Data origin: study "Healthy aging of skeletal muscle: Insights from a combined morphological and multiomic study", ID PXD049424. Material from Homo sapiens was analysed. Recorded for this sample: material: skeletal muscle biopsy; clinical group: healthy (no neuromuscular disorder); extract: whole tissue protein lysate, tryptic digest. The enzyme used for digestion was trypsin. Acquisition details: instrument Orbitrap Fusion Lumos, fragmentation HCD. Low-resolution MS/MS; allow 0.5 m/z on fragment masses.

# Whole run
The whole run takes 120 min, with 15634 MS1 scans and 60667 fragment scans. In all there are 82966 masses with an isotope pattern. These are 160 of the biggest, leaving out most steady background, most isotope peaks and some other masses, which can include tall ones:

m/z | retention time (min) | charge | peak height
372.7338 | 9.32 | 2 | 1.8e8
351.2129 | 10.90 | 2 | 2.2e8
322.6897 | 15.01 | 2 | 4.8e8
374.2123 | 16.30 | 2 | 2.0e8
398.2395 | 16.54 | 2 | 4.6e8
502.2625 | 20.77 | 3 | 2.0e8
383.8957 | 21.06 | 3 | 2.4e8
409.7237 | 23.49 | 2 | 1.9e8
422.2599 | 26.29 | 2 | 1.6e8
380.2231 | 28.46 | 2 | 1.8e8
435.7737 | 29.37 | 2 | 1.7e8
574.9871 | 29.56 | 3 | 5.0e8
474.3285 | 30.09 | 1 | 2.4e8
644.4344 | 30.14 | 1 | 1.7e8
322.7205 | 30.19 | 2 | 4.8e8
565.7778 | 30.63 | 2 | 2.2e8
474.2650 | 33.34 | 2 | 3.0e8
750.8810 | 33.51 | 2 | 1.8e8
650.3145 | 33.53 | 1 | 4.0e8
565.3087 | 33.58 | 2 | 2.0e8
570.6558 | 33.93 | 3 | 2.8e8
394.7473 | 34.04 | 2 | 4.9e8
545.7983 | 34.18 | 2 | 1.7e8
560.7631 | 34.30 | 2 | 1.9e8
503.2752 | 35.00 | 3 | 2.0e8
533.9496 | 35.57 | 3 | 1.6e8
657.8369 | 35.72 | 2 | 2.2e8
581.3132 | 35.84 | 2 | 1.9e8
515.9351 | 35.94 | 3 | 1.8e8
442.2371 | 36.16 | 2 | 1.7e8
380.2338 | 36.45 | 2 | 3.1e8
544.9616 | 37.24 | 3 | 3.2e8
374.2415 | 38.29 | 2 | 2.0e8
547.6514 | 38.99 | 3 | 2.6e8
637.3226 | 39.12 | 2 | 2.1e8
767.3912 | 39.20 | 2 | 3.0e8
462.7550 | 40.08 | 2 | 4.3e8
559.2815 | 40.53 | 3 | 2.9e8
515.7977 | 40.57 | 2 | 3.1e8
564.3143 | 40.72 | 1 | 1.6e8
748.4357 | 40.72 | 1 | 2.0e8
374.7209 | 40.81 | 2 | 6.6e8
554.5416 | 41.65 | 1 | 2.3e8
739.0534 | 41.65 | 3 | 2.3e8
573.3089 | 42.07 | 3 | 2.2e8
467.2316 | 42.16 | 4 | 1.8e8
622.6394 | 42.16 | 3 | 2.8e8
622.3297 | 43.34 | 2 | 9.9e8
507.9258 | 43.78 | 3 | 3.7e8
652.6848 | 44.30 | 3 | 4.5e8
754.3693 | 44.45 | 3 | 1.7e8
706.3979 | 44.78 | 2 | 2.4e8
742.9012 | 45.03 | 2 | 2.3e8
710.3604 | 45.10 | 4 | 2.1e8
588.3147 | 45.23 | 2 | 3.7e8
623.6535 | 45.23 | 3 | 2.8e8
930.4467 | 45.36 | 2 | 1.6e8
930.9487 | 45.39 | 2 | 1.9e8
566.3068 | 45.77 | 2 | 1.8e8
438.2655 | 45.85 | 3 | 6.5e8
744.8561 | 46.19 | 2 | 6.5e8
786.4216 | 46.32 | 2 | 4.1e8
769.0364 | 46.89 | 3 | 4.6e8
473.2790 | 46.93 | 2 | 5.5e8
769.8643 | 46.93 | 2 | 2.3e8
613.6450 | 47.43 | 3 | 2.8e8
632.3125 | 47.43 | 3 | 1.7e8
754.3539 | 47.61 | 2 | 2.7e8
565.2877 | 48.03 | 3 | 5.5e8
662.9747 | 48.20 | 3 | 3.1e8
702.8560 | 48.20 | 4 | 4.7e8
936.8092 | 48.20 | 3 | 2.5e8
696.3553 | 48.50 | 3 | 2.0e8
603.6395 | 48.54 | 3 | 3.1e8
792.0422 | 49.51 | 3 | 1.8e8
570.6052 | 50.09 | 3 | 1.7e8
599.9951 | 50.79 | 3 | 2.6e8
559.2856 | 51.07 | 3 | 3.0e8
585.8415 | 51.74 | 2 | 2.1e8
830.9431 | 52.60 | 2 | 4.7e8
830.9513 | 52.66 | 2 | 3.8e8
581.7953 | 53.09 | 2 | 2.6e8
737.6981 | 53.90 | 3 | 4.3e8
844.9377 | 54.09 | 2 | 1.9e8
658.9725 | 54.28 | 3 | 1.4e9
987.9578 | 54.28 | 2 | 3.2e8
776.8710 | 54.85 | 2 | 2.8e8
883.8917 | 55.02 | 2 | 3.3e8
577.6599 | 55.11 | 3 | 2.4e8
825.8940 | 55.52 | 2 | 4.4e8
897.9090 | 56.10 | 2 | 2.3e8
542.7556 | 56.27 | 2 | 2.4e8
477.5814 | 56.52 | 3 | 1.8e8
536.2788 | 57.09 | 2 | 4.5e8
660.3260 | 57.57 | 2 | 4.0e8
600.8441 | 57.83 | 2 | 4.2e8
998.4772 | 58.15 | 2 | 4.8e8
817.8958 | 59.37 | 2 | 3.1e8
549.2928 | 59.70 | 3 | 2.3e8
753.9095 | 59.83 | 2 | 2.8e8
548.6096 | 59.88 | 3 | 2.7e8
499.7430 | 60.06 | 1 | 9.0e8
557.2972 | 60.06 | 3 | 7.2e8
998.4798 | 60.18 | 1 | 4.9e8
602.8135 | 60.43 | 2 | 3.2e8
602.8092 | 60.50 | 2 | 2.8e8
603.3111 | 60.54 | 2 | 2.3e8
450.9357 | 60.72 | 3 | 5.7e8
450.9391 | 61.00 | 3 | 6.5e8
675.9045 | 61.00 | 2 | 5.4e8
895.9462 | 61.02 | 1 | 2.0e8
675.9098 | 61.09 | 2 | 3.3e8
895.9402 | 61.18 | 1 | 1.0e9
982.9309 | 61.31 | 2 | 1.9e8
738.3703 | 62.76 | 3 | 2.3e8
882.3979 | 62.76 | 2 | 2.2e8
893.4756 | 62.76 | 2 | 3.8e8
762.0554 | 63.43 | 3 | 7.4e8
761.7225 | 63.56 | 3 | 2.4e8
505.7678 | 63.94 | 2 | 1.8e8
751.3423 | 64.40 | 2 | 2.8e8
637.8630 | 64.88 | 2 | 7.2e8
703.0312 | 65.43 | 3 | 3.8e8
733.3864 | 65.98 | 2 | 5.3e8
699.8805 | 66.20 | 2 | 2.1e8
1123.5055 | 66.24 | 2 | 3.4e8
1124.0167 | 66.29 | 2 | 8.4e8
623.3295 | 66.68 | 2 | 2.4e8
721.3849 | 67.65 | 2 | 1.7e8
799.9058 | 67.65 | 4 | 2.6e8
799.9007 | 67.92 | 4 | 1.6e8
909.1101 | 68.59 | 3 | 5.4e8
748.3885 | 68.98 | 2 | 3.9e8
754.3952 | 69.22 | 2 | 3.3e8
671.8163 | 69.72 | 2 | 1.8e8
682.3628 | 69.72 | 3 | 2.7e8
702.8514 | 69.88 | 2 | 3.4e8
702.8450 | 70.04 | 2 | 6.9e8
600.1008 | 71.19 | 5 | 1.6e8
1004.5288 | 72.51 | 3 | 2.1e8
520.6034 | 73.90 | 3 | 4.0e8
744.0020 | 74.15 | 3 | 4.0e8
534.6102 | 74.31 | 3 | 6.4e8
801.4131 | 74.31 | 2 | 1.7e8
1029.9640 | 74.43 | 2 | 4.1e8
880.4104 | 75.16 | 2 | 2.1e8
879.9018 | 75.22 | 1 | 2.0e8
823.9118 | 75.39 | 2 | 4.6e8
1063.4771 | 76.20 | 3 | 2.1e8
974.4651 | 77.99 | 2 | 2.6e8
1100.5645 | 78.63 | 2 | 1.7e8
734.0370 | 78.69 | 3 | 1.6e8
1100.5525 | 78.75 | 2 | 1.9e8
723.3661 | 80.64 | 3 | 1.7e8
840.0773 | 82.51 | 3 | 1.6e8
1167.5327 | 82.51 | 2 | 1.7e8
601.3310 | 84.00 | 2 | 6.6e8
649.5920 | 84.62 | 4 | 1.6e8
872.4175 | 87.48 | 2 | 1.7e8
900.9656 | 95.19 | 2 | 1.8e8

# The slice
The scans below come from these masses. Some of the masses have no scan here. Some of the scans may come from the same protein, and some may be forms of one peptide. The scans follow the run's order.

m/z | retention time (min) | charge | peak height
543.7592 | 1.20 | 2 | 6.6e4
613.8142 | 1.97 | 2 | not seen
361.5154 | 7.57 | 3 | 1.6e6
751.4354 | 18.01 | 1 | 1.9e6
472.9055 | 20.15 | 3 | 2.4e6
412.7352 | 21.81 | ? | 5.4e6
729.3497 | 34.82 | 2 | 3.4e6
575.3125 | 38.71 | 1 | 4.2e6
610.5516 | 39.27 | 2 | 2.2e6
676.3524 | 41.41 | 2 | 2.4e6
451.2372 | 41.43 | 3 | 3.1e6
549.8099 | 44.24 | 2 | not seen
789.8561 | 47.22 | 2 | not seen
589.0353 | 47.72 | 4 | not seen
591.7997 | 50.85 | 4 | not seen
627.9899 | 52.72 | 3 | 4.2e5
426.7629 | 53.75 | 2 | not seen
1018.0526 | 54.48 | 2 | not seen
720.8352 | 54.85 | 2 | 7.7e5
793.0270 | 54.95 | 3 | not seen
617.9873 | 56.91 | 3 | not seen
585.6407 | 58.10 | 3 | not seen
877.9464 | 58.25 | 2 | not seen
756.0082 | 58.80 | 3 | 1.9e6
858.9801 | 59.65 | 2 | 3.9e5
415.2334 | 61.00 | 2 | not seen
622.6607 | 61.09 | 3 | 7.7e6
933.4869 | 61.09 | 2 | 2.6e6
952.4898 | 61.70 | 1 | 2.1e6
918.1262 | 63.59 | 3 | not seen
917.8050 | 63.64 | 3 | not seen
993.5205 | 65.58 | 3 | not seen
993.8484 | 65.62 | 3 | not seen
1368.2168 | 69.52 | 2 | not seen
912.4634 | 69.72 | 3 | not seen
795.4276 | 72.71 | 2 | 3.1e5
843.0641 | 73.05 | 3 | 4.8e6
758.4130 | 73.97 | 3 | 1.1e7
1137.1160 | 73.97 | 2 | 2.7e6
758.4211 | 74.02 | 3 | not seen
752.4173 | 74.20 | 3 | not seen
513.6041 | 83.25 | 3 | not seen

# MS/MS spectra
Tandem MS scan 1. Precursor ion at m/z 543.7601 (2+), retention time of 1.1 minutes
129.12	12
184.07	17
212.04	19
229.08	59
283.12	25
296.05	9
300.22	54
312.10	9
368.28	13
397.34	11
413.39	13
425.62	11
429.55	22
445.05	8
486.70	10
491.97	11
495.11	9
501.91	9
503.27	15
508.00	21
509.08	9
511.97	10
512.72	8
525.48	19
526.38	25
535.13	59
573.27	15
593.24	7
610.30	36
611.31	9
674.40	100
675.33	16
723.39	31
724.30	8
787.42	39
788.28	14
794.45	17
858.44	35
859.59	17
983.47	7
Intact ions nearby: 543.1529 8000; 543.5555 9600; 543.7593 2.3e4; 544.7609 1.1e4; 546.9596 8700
Top hit: NNAITM[+15.9949]NHR - 0.99
Ion assignments:
  212.04 b2-NH3
  229.08 b2
  283.12 b3-NH3
  300.22 b3
  312.10 y2
  413.39 b4
  486.70 y8++
  535.13 prec-H2O++
  573.27 y4
  674.40 y5
  675.33 y5 M+1
  787.42 y6
  788.28 y6 M+1
  858.44 y7
  859.59 y7 M+1

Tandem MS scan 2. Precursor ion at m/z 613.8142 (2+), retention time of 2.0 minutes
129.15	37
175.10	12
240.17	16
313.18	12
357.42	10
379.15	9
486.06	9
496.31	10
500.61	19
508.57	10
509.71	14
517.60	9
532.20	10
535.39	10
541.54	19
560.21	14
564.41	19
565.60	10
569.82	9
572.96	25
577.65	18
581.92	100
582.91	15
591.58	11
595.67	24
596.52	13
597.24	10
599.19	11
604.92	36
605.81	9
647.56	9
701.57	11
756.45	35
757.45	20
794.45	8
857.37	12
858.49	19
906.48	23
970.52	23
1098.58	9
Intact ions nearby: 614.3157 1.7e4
Top hit: KQLGHHM[+15.9949]GFR - 0.99
Ion assignments:
  175.10 y1
  240.17 b2-NH3
  379.15 y3
  486.06 y8++
  564.41 b5
  604.92 prec-H2O++
  701.57 b6
  857.37 y7
  970.52 y8
  1098.58 y9

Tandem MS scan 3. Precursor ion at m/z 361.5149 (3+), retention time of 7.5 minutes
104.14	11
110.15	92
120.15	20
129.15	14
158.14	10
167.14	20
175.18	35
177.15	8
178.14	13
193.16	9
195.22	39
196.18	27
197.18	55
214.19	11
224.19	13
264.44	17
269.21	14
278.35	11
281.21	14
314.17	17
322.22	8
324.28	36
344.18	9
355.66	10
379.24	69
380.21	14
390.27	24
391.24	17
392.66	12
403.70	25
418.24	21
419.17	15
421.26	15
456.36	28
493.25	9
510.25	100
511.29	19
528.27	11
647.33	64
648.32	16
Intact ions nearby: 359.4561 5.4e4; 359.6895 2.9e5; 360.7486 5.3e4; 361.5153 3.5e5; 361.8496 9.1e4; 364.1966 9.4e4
Top hit: QLGHHMGFR - 0.99
Ion assignments:
  104.14 immonium M
  110.15 immonium H
  120.15 immonium F
  158.14 y1-NH3
  175.18 y1
  214.19 a2
  224.19 b2-H2O
  278.35 b5-H2O++
  281.21 b3-H2O or y7+++
  322.22 y2
  324.28 y5++
  355.66 prec-H2O+++
  379.24 y3
  380.21 y3 M+1
  392.66 y6++
  421.26 y7++
  510.25 y4
  511.29 y4 M+1
  647.33 y5
  648.32 y5 M+1

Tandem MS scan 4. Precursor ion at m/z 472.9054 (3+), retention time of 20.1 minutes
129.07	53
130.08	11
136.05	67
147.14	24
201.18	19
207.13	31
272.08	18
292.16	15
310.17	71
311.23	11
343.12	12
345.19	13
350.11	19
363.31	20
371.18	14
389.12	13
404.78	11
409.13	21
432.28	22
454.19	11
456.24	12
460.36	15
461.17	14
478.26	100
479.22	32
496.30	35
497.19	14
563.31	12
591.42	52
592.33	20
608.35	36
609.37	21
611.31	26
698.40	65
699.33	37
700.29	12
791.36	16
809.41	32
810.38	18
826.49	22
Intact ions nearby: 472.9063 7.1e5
Top hit: KAYDLQSDSVYK - 0.99
Ion assignments:
  129.07 y1-H2O
  136.05 immonium Y
  147.14 y1
  292.16 y2-H2O
  310.17 y2
  345.19 b3-H2O
  350.11 y6++
  363.31 b3
  404.78 y7-H2O++
  409.13 y3
  478.26 b4
  479.22 b4 M+1
  496.30 y4
  497.19 y4 M+1
  563.31 a5
  591.42 b5
  592.33 b5 M+1
  611.31 y5
  698.40 y6
  699.33 y6 M+1
  826.49 y7

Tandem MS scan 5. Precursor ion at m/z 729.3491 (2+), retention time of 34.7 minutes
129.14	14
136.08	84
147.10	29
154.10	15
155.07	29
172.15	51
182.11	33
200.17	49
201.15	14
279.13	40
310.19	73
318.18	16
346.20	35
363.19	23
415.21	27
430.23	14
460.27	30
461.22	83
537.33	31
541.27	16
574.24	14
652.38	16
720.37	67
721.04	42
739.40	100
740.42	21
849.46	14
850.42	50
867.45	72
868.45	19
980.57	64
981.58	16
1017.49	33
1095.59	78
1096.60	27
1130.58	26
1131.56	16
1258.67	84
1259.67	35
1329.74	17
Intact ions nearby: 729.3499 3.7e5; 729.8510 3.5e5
Top hit: QAYDLQSDNLYK - 0.50; else QAYDLQSDNIYK - 0.50
These differ only by I and L, which have the same mass.
Ion assignments (top candidate):
  129.14 y1-H2O
  136.08 immonium Y
  147.10 y1
  172.15 a2
  182.11 b2-H2O
  200.17 b2
  310.19 y2
  346.20 b3-NH3
  363.19 b3
  460.27 b4-H2O
  461.22 b4-NH3
  537.33 y4
  574.24 b5-NH3
  652.38 y5
  720.37 prec-H2O++
  739.40 y6
  740.42 y6 M+1
  849.46 y7-H2O
  850.42 y7-NH3
  867.45 y7
  868.45 y7 M+1
  980.57 y8
  981.58 y8 M+1
  1017.49 b9-H2O
  1095.59 y9
  1096.60 y9 M+1
  1130.58 b10-H2O
  1258.67 y10
  1259.67 y10 M+1
  1329.74 y11

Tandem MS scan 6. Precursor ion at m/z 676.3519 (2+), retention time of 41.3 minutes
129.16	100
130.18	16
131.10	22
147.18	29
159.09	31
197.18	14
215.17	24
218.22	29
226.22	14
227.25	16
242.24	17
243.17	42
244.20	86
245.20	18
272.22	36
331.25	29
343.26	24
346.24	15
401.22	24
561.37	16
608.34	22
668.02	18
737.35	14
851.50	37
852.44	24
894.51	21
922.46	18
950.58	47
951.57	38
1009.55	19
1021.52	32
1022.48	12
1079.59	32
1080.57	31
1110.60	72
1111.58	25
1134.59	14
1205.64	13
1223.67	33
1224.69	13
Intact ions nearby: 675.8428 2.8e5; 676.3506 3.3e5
Top hit: KLTDSMDMVLAK - 0.99
Ion assignments:
  129.16 y1-H2O
  147.18 y1
  218.22 y2
  242.24 b2
  331.25 y3
  343.26 b3
  561.37 y5
  894.51 y8
  922.46 b8
  1009.55 y9
  1021.52 b9
  1022.48 b9 M+1
  1110.60 y10
  1111.58 y10 M+1
  1134.59 b10
  1205.64 b11
  1223.67 y11
  1224.69 y11 M+1

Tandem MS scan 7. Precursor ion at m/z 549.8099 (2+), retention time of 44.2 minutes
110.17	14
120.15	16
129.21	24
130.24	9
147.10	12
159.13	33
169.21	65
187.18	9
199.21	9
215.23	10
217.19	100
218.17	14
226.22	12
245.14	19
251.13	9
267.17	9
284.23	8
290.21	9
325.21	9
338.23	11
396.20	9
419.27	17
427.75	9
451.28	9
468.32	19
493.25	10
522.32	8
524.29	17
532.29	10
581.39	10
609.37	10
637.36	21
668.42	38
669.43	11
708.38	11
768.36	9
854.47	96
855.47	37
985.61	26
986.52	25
Top hit: IMWSLHIAK - 0.99
Ion assignments:
  110.17 immonium H
  129.21 y1-H2O
  147.10 y1
  159.13 immonium W
  217.19 a2
  218.17 y2
  245.14 b2
  427.75 y7++
  451.28 y4-NH3
  468.32 y4
  493.25 y8++
  581.39 y5
  668.42 y6
  669.43 y6 M+1
  768.36 b6
  854.47 y7
  855.47 y7 M+1
  985.61 y8

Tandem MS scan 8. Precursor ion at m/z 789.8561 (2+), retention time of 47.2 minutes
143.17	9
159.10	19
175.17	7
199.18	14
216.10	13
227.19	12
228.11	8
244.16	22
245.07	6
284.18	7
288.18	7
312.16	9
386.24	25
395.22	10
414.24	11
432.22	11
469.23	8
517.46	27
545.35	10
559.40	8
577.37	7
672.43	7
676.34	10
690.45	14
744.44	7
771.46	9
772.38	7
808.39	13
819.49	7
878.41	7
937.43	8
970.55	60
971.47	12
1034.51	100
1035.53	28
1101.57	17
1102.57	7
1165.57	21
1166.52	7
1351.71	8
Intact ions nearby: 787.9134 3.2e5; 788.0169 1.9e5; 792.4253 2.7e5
Top hit: GIGWMPEGSVEM[+15.9949]NR - 0.90
Ion assignments:
  143.17 a2
  159.10 immonium W
  175.17 y1
  386.24 a4
  414.24 b4
  469.23 y8++
  545.35 b5
  676.34 y11++
  771.46 b7
  808.39 y7
  937.43 y8
  1034.51 y9
  1035.53 y9 M+1
  1165.57 y10
  1166.52 y10 M+1
  1351.71 y11

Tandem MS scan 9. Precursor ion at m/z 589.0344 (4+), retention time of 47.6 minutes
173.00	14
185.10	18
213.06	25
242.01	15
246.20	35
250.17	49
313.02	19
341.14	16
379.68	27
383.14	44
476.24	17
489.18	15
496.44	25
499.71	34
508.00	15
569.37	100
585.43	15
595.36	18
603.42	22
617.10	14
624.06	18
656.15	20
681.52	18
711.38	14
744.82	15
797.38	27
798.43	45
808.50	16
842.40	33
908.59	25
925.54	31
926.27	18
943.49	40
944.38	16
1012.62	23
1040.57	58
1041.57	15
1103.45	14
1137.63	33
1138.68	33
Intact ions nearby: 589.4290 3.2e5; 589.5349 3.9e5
Top hit: NYLHQWTC[+57.0215]LPDQSDVIHAR - 0.99
Ion assignments:
  246.20 y2
  250.17 a2
  383.14 y3
  496.44 y4
  569.37 y10++
  595.36 y5
  617.10 y11-H2O++
  797.38 y7
  842.40 b6
  908.59 y8-NH3
  925.54 y8
  943.49 b7
  944.38 b7 M+1
  1040.57 y9
  1041.57 y9 M+1
  1103.45 b8
  1137.63 y10

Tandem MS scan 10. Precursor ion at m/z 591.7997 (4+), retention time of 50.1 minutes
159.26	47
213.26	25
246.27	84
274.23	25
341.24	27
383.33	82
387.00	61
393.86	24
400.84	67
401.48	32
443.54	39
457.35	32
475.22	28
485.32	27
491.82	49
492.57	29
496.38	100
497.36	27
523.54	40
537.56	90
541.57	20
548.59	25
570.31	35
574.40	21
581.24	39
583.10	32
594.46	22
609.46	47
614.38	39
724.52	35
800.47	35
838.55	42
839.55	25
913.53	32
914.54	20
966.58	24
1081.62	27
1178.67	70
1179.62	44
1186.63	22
Top hit: HPLHEWIC[+57.0215]LPDQNDIIHAR - 0.99
Ion assignments:
  159.26 immonium W
  246.27 y2
  383.33 y3
  393.86 y10+++
  400.84 b6++
  457.35 b7++ or a4
  485.32 b4
  496.38 y4
  497.36 y4 M+1
  537.56 b8++
  541.57 y9++
  609.46 y5
  614.38 b5
  724.52 y6
  800.47 b6
  838.55 y7
  839.55 y7 M+1
  913.53 b7
  914.54 b7 M+1
  966.58 y8
  1081.62 y9
  1178.67 y10
  1179.62 y10 M+1
  1186.63 b9

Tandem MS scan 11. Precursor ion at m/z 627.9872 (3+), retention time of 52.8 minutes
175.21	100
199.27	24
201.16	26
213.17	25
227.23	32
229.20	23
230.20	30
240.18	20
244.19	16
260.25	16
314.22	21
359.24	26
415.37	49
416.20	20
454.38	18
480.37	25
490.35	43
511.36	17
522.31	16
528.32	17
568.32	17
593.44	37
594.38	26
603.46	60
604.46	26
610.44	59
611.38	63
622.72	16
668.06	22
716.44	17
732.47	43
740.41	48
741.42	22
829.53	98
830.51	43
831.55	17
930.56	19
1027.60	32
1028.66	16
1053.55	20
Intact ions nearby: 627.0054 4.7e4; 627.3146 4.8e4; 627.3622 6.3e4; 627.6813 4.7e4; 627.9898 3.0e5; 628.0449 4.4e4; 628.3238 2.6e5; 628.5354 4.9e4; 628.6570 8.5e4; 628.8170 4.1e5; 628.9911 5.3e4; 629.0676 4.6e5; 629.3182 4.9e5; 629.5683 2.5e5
Top hit: TQIHIM[+15.9949]PDTPEIMLAR - 0.90
Ion assignments:
  175.21 y1
  213.17 b2-NH3
  229.20 y2-NH3
  230.20 b2
  359.24 y3
  415.37 y7++
  480.37 b4
  490.35 y4
  593.44 b5
  603.46 y5
  604.46 y5 M+1
  732.47 y6
  740.41 b6
  741.42 b6 M+1
  829.53 y7
  830.51 y7 M+1
  930.56 y8
  1053.55 b9

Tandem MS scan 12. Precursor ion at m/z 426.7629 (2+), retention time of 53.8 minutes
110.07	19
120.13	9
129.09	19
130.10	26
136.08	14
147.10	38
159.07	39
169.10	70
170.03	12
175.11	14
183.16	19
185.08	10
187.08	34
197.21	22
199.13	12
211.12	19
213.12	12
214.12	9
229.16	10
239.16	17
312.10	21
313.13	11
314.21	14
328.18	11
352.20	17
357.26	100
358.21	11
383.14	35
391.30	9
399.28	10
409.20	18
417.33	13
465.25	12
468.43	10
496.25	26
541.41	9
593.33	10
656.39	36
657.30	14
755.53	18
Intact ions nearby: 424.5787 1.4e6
Top hit: PVDAIPIK - 0.99
Ion assignments:
  129.09 y1-H2O
  130.10 y1-NH3
  147.10 y1
  169.10 a2
  197.21 b2
  312.10 b3
  357.26 y3
  358.21 y3 M+1
  383.14 b4
  496.25 b5
  541.41 y5
  593.33 b6
  656.39 y6
  657.30 y6 M+1
  755.53 y7

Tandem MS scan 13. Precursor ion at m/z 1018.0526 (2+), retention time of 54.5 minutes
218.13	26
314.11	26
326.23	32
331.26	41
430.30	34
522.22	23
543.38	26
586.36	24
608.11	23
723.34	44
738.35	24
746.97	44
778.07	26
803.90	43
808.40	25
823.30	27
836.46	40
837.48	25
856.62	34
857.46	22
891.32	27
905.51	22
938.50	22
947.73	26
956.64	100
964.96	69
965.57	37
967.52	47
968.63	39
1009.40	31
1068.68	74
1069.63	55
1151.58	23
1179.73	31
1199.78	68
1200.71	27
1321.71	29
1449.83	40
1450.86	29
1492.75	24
Top hit: DKTQIHIMPDTPDIVLAK - 0.99
Ion assignments:
  218.13 y2
  331.26 y3
  430.30 y4
  543.38 y5
  586.36 b5
  723.34 b6
  746.97 b13++
  808.40 a7
  836.46 b7
  837.48 b7 M+1
  856.62 y8
  857.46 y8 M+1
  967.52 b8
  1009.40 prec-H2O++
  1068.68 y10
  1069.63 y10 M+1
  1151.58 a10
  1179.73 b10
  1199.78 y11
  1200.71 y11 M+1
  1449.83 y13
  1450.86 y13 M+1
  1492.75 b13

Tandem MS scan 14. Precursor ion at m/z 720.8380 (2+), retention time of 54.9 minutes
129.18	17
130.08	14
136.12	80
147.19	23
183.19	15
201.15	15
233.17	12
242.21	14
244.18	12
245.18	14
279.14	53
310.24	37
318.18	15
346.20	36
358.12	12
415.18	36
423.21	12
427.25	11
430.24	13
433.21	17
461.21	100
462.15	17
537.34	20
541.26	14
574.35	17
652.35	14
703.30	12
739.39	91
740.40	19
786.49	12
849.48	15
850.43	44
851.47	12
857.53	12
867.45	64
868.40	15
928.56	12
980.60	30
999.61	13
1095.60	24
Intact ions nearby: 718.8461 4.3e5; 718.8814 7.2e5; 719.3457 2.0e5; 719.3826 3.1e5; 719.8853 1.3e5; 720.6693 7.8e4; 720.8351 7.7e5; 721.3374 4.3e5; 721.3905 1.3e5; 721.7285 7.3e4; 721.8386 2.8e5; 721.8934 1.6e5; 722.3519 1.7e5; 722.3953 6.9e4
Top hit: [-17.0265]-QAYDLQSDNLYK - 0.50; else [-17.0265]-QAYDLQSDNIYK - 0.50
These differ only by I and L, which have the same mass.
Ion assignments (top candidate):
  129.18 y1-H2O
  136.12 immonium Y
  147.19 y1
  183.19 b2
  310.24 y2
  318.18 a3
  346.20 b3
  423.21 y3
  433.21 a4
  461.21 b4
  462.15 b4 M+1
  537.34 y4
  574.35 b5
  652.35 y5
  739.39 y6
  740.40 y6 M+1
  849.48 y7-H2O
  850.43 y7-NH3
  851.47 y7-NH3 M+1
  867.45 y7
  868.40 y7 M+1
  980.60 y8
  1095.60 y9

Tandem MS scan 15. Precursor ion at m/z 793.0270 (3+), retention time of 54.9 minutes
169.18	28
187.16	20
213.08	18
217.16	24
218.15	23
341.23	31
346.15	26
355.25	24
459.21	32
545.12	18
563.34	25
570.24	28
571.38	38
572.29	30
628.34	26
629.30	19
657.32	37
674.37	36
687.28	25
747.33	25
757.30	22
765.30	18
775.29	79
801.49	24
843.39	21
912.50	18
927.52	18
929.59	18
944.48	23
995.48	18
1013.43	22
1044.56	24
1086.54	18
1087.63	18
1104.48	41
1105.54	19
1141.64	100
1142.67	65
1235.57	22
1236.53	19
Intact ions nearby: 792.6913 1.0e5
Top hit: NYLHEWTC[+57.0215]MPDQNDIIQAK via the M+1 peak - 0.85
Ion assignments:
  218.15 y2
  346.15 y3
  459.21 y4
  571.38 y10++
  657.32 b5
  687.28 y6
  801.49 y7
  843.39 b6
  912.50 y8-NH3
  927.52 b7-NH3
  929.59 y8
  944.48 b7
  1044.56 y9
  1086.54 b8-H2O
  1104.48 b8
  1105.54 b8 M+1
  1141.64 y10
  1142.67 y10 M+1
  1235.57 b9
  1236.53 b9 M+1

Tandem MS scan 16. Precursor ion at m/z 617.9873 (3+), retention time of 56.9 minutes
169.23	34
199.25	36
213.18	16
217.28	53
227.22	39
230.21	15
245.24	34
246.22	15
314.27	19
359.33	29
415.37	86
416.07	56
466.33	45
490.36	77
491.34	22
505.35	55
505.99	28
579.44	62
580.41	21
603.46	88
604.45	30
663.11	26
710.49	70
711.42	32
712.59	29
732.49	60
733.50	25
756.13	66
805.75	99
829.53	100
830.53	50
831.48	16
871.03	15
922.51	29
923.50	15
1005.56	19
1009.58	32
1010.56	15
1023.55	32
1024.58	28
Top hit: TQVHIMPDTPEIMLAR - 0.99
Ion assignments:
  213.18 b2-NH3
  230.21 b2
  246.22 y2
  359.33 y3
  415.37 y7++
  466.33 b4
  490.36 y4
  491.34 y4 M+1
  579.44 b5
  580.41 b5 M+1
  603.46 y5
  604.45 y5 M+1
  710.49 b6
  711.42 b6 M+1
  732.49 y6
  733.50 y6 M+1
  829.53 y7
  830.53 y7 M+1
  922.51 b8
  923.50 b8 M+1
  1005.56 b9-H2O
  1023.55 b9

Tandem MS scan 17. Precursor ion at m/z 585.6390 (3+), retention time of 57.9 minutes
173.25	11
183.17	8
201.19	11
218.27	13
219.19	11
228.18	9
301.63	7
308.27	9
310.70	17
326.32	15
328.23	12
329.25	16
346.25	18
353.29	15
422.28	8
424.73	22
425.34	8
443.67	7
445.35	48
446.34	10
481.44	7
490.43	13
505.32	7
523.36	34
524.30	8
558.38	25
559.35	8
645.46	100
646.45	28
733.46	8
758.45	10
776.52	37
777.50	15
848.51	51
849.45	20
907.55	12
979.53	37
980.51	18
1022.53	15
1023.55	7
Top hit: GIHNTPLDMMSIVQAK - 0.99
Ion assignments:
  201.19 y2-NH3
  218.27 y2
  308.27 b3
  310.70 b6++
  328.23 y3-H2O
  329.25 y3-NH3
  346.25 y3
  422.28 b4
  424.73 b8++
  445.35 y4
  446.34 y4 M+1
  481.44 b9-H2O++
  490.43 b9++
  505.32 b5-H2O
  523.36 b5
  524.30 b5 M+1
  558.38 y5
  559.35 y5 M+1
  645.46 y6
  646.45 y6 M+1
  733.46 b7
  758.45 y7-H2O
  776.52 y7
  777.50 y7 M+1
  848.51 b8
  907.55 y8
  979.53 b9
  980.51 b9 M+1
  1022.53 y9
  1023.55 y9 M+1

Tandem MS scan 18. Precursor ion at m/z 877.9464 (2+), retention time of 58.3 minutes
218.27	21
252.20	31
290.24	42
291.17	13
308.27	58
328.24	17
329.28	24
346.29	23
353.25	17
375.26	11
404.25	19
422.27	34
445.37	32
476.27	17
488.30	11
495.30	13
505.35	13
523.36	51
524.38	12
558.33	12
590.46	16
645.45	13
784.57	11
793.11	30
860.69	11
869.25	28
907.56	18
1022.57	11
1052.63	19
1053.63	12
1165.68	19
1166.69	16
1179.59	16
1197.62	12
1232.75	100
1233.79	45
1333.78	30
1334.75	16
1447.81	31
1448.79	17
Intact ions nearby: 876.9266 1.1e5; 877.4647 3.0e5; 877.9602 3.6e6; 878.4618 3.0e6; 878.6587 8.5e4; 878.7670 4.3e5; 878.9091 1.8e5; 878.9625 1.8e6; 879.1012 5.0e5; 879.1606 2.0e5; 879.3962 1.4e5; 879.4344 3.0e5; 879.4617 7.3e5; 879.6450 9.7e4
The same neutral mass as scan 17, at another charge and at about the same time. The peaks in common include scan 17's b5, y2, y3, y4, y5, y6, y8 and y9.
Top hit: GIHNTPLDMMSIVQAK - 0.99
Ion assignments:
  218.27 y2
  290.24 b3-H2O
  308.27 b3
  328.24 y3-H2O
  329.28 y3-NH3
  346.29 y3
  404.25 b4-H2O
  422.27 b4
  445.37 y4
  495.30 a5
  505.35 b5-H2O
  523.36 b5
  524.38 b5 M+1
  558.33 y5
  645.45 y6
  793.11 y14++
  869.25 prec-H2O++
  907.56 y8
  1022.57 y9
  1179.59 b11-H2O
  1197.62 b11
  1232.75 y11
  1233.79 y11 M+1
  1333.78 y12
  1334.75 y12 M+1
  1447.81 y13
  1448.79 y13 M+1

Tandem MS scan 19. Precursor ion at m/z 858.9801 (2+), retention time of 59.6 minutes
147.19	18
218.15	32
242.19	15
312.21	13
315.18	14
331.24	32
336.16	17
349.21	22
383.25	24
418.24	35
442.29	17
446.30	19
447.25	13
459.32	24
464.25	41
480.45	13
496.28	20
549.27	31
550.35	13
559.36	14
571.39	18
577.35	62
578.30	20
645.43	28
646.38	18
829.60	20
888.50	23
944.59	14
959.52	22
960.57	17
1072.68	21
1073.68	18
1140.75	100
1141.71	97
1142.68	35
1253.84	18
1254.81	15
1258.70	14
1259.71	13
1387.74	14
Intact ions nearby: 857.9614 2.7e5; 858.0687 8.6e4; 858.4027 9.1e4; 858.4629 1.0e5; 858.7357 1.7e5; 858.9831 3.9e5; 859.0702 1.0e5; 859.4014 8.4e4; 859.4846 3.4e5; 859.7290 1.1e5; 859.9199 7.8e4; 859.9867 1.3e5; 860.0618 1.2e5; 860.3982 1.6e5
Top hit: KGYDLPVDAISVQLAK - 0.99
Ion assignments:
  147.19 y1
  218.15 y2
  331.24 y3
  349.21 b3
  442.29 y4-NH3
  446.30 b4-H2O
  459.32 y4
  464.25 b4
  480.45 b9++
  549.27 a5
  559.36 b5-H2O
  577.35 b5
  578.30 b5 M+1
  645.43 y6
  829.60 y8
  888.50 b8
  944.59 y9
  959.52 b9
  960.57 b9 M+1
  1072.68 b10
  1073.68 b10 M+1
  1140.75 y11
  1253.84 y12
  1254.81 y12 M+1
  1258.70 b12
  1259.71 b12 M+1

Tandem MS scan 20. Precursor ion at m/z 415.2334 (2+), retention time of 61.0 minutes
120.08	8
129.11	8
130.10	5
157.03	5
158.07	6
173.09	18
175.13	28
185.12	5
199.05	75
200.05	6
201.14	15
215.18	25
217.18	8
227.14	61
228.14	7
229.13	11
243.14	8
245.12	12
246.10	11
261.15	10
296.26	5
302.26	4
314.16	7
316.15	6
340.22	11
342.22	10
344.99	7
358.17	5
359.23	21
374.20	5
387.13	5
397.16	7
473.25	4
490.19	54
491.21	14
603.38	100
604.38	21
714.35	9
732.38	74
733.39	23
Against scan 16, this peptide measures about 1022.49 Da lighter. The peaks in common include scan 16's y3, y4, y5 and y6.
Top hit: PEIMLAR - 0.99
Ion assignments:
  157.03 y1-H2O
  158.07 y1-NH3
  175.13 y1
  199.05 a2
  227.14 b2
  229.13 y2-NH3
  302.26 y5++
  340.22 b3
  342.22 y3-NH3
  359.23 y3
  473.25 y4-NH3
  490.19 y4
  491.21 y4 M+1
  603.38 y5
  604.38 y5 M+1
  714.35 y6-H2O
  732.38 y6
  733.39 y6 M+1

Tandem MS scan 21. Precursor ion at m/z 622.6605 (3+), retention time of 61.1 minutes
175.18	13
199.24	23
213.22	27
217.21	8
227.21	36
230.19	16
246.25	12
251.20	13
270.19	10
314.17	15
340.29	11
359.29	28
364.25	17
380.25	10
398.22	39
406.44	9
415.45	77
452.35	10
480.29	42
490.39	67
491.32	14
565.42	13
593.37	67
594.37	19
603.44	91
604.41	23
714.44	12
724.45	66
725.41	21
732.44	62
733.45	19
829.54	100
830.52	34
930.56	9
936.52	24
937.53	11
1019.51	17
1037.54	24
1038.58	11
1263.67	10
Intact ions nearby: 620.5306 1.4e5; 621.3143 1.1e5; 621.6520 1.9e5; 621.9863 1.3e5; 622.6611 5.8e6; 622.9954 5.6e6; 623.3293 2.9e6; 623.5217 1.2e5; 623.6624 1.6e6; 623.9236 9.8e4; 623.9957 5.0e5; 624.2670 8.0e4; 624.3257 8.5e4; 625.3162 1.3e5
Relative to scan 11, this peptide measures about 15.98 Da lighter. Shared peaks include scan 11's y1, y3, y4, y5, y6, y7, y7++ and y8. Shifted by that mass: that scan's b6 to 724.45, b9 to 1037.54.
Top hit: TQIHIMPDTPEIMLAR - 0.99
Ion assignments:
  175.18 y1
  213.22 b2-NH3
  230.19 b2
  246.25 y2
  359.29 y3
  415.45 y7++
  452.35 a4
  480.29 b4
  490.39 y4
  491.32 y4 M+1
  565.42 a5
  593.37 b5
  594.37 b5 M+1
  603.44 y5
  604.41 y5 M+1
  714.44 y6-H2O
  724.45 b6
  725.41 b6 M+1
  732.44 y6
  733.45 y6 M+1
  829.54 y7
  830.52 y7 M+1
  930.56 y8
  936.52 b8
  937.53 b8 M+1
  1019.51 b9-H2O
  1037.54 b9
  1038.58 b9 M+1
  1263.67 b11

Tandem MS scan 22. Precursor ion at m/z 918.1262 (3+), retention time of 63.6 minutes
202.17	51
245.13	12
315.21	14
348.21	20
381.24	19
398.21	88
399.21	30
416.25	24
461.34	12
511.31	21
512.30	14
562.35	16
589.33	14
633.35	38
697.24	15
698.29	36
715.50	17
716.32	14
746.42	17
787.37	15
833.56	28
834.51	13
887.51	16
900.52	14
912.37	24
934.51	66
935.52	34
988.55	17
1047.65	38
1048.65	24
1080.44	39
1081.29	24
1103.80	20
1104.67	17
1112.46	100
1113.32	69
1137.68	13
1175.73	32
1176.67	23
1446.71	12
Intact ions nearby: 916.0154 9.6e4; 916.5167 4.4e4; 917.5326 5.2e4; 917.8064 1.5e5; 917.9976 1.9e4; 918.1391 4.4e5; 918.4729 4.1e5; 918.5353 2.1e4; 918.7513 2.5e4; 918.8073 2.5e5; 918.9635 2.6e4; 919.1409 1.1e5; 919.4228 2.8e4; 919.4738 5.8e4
Top hit: SNITIPSDTPEM[+15.9949]LQ[+0.9840]AHINALQISNK - 0.55; else SNITIPSDTP[+15.9949]EMLQ[+0.9840]AHINALQISNK - 0.15; else SNITIPSDTPEM[+15.9949]LQAHINALQISNK via the M+1 peak - 0.05
Ion assignments (top candidate):
  202.17 b2
  315.21 b3
  348.21 y3
  398.21 b4-H2O
  399.21 b4-H2O M+1
  416.25 b4
  461.34 y4
  511.31 b5-H2O
  589.33 y5
  887.51 y8
  1103.80 y20-H2O++
  1112.46 y20++
  1137.68 y10

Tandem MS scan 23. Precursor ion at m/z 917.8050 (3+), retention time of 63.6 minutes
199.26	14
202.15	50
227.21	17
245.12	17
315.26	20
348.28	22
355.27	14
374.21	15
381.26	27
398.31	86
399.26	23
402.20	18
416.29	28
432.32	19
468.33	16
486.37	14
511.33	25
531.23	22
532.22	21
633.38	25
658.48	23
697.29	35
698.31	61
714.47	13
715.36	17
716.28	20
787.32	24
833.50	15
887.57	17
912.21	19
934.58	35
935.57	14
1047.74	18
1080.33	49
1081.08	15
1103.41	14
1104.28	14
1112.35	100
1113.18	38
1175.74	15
Top hit: SNITIPSDTPEM[+15.9949]LQAHINALQISNK - 0.90
Ion assignments:
  202.15 b2
  315.26 b3
  348.28 y3
  398.31 b4-H2O
  416.29 b4
  511.33 b5-H2O
  887.57 y8
  1112.35 y20++

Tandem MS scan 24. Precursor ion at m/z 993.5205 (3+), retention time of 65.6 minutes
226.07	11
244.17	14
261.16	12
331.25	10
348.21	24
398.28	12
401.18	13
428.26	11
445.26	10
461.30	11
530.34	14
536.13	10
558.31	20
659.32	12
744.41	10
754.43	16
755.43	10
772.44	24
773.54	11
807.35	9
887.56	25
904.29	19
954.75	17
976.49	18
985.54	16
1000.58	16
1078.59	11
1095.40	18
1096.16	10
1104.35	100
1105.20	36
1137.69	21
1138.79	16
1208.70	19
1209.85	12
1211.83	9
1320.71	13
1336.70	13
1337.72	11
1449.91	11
Top hit: DKSNITIPSDTPEMLQAHINALQISNK - 0.90
Ion assignments:
  226.07 b2-H2O
  244.17 b2
  261.16 y2
  331.25 b3
  348.21 y3
  428.26 b4-NH3
  445.26 b4
  461.30 y4
  530.34 a5
  558.31 b5
  659.32 b6
  744.41 a7
  754.43 b7-H2O
  772.44 b7
  887.56 y8
  904.29 y16++
  954.75 y17++
  1000.58 y9
  1104.35 y20++
  1137.69 y10
  1138.79 y10 M+1
  1208.70 y11
  1209.85 y11 M+1
  1336.70 y12
  1337.72 y12 M+1
  1449.91 y13

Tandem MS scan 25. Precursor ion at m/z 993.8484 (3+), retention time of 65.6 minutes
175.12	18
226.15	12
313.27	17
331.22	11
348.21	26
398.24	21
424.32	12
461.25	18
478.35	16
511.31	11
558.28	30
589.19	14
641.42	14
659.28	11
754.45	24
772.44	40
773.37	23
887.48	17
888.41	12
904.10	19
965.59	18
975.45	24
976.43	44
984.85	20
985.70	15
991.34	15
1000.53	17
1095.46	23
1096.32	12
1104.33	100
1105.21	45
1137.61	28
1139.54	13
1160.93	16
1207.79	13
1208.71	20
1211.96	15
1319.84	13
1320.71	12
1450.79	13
Top hit: DKSNITIPSDTPEMLQAHINALQISNK via the M+1 peak - 0.65; else DKSNITIPSDTPEMLQ[+0.9840]AHINALQISNK - 0.20
Ion assignments (top candidate):
  226.15 b2-H2O
  331.22 b3
  348.21 y3
  461.25 y4
  558.28 b5
  589.19 y5
  659.28 b6
  754.45 b7-H2O
  772.44 b7
  887.48 y8
  888.41 y8 M+1
  904.10 y16++
  1000.53 y9
  1104.33 y20++
  1137.61 y10
  1139.54 b21++
  1160.93 y21++
  1208.71 y11

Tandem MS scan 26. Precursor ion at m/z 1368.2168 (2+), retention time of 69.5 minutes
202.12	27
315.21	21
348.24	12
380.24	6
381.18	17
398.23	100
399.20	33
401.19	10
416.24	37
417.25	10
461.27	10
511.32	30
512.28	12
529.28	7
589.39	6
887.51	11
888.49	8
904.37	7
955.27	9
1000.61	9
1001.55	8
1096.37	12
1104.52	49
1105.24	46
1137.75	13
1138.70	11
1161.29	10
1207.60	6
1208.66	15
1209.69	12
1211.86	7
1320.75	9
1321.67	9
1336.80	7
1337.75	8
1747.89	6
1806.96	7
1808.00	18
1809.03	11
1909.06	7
Compared with scan 23, this peptide measures about 15.97 Da lighter. Recurring here: scan 23's b2, b3, b4, y3 and y8. Shifted by that mass, divided by the ion's charge: scan 23's y20++ to 1104.52.
Top hit: SNITIPSDTPEMLQAHINALQISNK - 0.90
Ion assignments:
  202.12 b2
  315.21 b3
  348.24 y3
  398.23 b4-H2O
  399.20 b4-H2O M+1
  416.24 b4
  417.25 b4 M+1
  461.27 y4
  511.32 b5-H2O
  529.28 b5
  589.39 y5
  887.51 y8
  904.37 y16++
  1000.61 y9
  1104.52 y20++
  1137.75 y10
  1138.70 y10 M+1
  1208.66 y11
  1209.69 y11 M+1
  1336.80 y12
  1806.96 y16

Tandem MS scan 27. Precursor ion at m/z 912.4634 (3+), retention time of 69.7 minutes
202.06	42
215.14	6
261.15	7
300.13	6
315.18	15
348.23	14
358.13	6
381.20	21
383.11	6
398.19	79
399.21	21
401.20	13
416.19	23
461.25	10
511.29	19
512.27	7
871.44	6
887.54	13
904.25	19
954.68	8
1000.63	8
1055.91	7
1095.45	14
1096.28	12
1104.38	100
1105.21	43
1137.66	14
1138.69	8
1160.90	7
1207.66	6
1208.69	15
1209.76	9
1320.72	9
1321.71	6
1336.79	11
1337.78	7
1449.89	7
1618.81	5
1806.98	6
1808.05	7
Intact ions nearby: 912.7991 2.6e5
Same neutral mass as scan 26, at another charge and at about the same time. Shared peaks include scan 26's y8, y9, y10, y11, y12, y16, y16++ and y20++.
Top hit: SNITIPSDTPEMLQAHINALQISNK - 0.90
Ion assignments:
  202.06 b2
  261.15 y2
  315.18 b3
  348.23 y3
  398.19 b4-H2O
  416.19 b4
  461.25 y4
  511.29 b5-H2O
  887.54 y8
  904.25 y16++
  954.68 y17++
  1000.63 y9
  1055.91 y19++
  1095.45 y20-H2O++ or y20-NH3++
  1104.38 y20++
  1137.66 y10
  1138.69 y10 M+1
  1160.90 y21++
  1208.69 y11
  1209.76 y11 M+1
  1336.79 y12
  1337.78 y12 M+1
  1449.89 y13
  1806.98 y16
  1808.05 y16 M+1

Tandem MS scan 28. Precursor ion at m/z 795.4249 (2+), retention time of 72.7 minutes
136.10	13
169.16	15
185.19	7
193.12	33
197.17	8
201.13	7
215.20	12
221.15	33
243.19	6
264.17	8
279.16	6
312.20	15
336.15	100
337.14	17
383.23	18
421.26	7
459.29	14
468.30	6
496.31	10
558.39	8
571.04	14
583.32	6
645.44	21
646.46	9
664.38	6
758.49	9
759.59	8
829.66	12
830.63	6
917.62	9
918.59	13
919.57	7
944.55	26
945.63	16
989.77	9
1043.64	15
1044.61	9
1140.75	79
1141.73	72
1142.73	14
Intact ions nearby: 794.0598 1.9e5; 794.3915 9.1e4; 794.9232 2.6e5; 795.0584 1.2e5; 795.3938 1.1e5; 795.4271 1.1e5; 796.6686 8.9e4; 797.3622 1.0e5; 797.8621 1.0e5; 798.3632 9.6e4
Top hit: not identified

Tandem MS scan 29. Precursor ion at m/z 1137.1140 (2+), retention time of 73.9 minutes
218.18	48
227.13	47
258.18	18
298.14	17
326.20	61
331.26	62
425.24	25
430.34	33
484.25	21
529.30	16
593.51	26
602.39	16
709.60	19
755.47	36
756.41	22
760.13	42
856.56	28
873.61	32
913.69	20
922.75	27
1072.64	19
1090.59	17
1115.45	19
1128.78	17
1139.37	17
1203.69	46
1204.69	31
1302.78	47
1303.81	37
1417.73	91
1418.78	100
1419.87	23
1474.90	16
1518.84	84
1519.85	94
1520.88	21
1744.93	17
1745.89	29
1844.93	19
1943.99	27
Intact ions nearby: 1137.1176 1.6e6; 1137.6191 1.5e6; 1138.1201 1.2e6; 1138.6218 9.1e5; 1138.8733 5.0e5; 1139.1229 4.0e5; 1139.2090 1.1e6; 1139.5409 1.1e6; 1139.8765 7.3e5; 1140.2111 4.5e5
Top hit: TRPEALSFTSIVDTPEVVLAK - 0.90
Ion assignments:
  218.18 y2
  258.18 b2
  331.26 y3
  430.34 y4
  484.25 b4
  529.30 y5
  593.51 b11-H2O++
  602.39 b11++
  709.60 b13++
  755.47 y7 or b7
  760.13 y14++ or b14++
  856.56 y8
  913.69 b17-H2O++
  922.75 b17++
  1072.64 b10-H2O
  1090.59 b10
  1203.69 b11
  1204.69 b11 M+1
  1302.78 b12
  1303.81 b12 M+1
  1417.73 b13
  1418.78 b13 M+1
  1518.84 y14
  1519.85 y14 M+1
  1744.93 b16

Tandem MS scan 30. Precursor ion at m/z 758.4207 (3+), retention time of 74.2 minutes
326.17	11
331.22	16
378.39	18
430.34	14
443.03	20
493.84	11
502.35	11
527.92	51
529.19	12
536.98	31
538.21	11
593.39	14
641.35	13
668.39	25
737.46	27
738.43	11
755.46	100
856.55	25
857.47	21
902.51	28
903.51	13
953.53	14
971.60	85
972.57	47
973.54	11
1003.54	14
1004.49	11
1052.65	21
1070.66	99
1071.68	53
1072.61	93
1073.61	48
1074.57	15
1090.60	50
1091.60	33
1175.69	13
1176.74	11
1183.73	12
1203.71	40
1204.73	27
The same neutral mass as scan 29, in a different charge state and at about the same time. Shared peaks include scan 29's b10, b11, y3, y4 and y8.
Top hit: TRPEALSFTSIVDTPEVVLAK - 0.99
Ion assignments:
  331.22 y3
  378.39 b7++ or y7++
  430.34 y4
  502.35 b9++
  536.98 b10-H2O++
  593.39 b11-H2O++
  641.35 y6-NH3
  668.39 b6
  737.46 b7-H2O or y7-H2O
  755.46 y7 or b7
  856.55 y8
  902.51 b8
  903.51 b8 M+1
  953.53 y9-H2O
  971.60 y9
  972.57 y9 M+1
  1003.54 b9
  1004.49 b9 M+1
  1052.65 y10-H2O
  1070.66 y10
  1071.68 y10 M+1
  1072.61 b10-H2O
  1073.61 b10-H2O M+1
  1090.60 b10
  1091.60 b10 M+1
  1183.73 y11
  1203.71 b11
  1204.73 b11 M+1

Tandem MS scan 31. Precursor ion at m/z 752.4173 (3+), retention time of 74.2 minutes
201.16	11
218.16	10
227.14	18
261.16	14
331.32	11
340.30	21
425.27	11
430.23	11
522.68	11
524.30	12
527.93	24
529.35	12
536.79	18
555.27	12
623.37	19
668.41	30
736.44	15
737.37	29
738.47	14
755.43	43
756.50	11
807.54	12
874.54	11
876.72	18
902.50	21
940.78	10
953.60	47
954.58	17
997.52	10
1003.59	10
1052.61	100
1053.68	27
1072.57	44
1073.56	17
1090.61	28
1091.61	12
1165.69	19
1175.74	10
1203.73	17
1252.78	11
Top hit: TRPEALSFTSIVD[-18.0106]TPEVVLAK - 0.40; else TRPEALSFTSIVDTPE[-18.0106]VVLAK - 0.25; else TRPEALSFTSIVDT[-18.0106]PEVVLAK - 0.25
Positional isomers that this scan does not fully resolve.
Ion assignments (top candidate):
  201.16 y2-NH3
  218.16 y2
  331.32 y3
  430.23 y4
  529.35 y5
  536.79 b10-H2O++
  555.27 b5
  668.41 b6
  737.37 b7-H2O
  755.43 b7 or y7
  874.54 a8
  902.50 b8
  953.60 y9
  954.58 y9 M+1
  1003.59 b9
  1052.61 y10
  1053.68 y10 M+1
  1072.57 b10-H2O
  1073.56 b10-H2O M+1
  1090.61 b10
  1091.61 b10 M+1
  1165.69 y11
  1203.73 b11
  1252.78 y12

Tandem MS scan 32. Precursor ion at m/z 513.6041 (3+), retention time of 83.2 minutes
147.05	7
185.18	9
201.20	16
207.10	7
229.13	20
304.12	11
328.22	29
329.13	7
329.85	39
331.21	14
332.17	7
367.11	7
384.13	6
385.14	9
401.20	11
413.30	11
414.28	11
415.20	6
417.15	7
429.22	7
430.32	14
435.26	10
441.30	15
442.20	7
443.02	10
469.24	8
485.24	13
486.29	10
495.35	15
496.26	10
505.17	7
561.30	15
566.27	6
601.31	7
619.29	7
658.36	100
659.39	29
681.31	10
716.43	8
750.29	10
Top hit: FSSLMDSIPMVLAK - 0.99
Ion assignments:
  147.05 y1
  207.10 a2
  304.12 b3-H2O
  329.85 y6++
  331.21 y3
  385.14 b7++
  413.30 y4-NH3
  417.15 b4-H2O
  430.32 y4
  435.26 b4
  441.30 b8++
  561.30 y5
  566.27 b5
  658.36 y6
  659.39 y6 M+1
  681.31 b6
  750.29 b7-H2O

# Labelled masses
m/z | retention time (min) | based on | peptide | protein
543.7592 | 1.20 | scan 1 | NNAITM[+15.9949]NHR | NEB
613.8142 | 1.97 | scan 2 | KQLGHHM[+15.9949]GFR | NEB
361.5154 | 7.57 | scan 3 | QLGHHMGFR | NEB
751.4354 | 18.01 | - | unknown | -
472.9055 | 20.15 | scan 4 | KAYDLQSDSVYK | NEB
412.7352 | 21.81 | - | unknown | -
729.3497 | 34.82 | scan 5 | QAYDLQSDNLYK (I or L uncertain) | NEB
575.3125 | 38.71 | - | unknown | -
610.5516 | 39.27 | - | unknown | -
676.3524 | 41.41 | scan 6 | KLTDSMDMVLAK | NEB
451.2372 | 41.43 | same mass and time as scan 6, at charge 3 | KLTDSMDMVLAK | NEB
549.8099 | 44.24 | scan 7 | IMWSLHIAK | NEB
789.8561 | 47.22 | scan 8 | GIGWMPEGSVEM[+15.9949]NR | NEB
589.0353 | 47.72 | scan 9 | NYLHQWTC[+57.0215]LPDQSDVIHAR | NEB
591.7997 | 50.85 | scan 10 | HPLHEWIC[+57.0215]LPDQNDIIHAR | NEB
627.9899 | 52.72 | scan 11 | TQIHIM[+15.9949]PDTPEIMLAR | NEB
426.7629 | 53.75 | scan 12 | PVDAIPIK | NEB
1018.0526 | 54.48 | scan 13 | DKTQIHIMPDTPDIVLAK | NEB
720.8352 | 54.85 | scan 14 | [-17.0265]-QAYDLQSDNLYK (I or L uncertain) | NEB
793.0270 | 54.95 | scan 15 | NYLHEWTC[+57.0215]MPDQNDIIQAK via the M+1 peak | NEB
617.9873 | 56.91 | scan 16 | TQVHIMPDTPEIMLAR | NEB
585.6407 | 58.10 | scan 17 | GIHNTPLDMMSIVQAK | NEB
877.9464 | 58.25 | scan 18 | GIHNTPLDMMSIVQAK | NEB
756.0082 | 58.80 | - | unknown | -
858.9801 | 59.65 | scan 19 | KGYDLPVDAISVQLAK | NEB
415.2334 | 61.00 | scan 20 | PEIMLAR | NEB
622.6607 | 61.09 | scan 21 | TQIHIMPDTPEIMLAR | NEB
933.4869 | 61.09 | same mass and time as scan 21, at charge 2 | TQIHIMPDTPEIMLAR | NEB
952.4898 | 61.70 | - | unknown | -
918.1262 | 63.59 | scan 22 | SNITIPSDTPEM[+15.9949]LQ[+0.9840]AHINALQISNK (uncertain) | NEB, if the peptide is right
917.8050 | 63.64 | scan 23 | SNITIPSDTPEM[+15.9949]LQAHINALQISNK | NEB
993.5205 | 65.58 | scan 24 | DKSNITIPSDTPEMLQAHINALQISNK | NEB
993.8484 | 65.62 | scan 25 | DKSNITIPSDTPEMLQAHINALQISNK via the M+1 peak (modification uncertain) | NEB
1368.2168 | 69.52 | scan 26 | SNITIPSDTPEMLQAHINALQISNK | NEB
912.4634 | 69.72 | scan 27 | SNITIPSDTPEMLQAHINALQISNK | NEB
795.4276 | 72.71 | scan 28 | unknown | -
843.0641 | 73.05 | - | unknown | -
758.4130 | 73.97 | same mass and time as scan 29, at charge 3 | TRPEALSFTSIVDTPEVVLAK | NEB
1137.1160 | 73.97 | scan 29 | TRPEALSFTSIVDTPEVVLAK | NEB
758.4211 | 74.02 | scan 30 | TRPEALSFTSIVDTPEVVLAK | NEB
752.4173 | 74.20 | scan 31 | TRPEALSFTSIVD[-18.0106]TPEVVLAK (site uncertain) | NEB
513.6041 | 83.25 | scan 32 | FSSLMDSIPMVLAK | NEB

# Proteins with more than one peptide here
- Scans 1, 2, 3, 4, 5, 6, 7, 8, 9, 10, 11, 12, 13, 14, 15, 16, 17, 18, 19, 20, 21, 23, 24, 25, 26, 27, 29, 30, 31 and 32: 22 peptides of Nebulin (NEB, P20929). These scans cover residues 2215-2226, 2282-2297, 2487-2504, 2530-2537, 2626-2656, 2699-2721, 2975-2990, 3461-3476, 3546-3554, 3598-3616, 4084-4114, 4122-4135, 4150-4170, 4188-4214, 4258-4267 and 4299-4314 of its 8525 residues. Scan 22 may belong here too.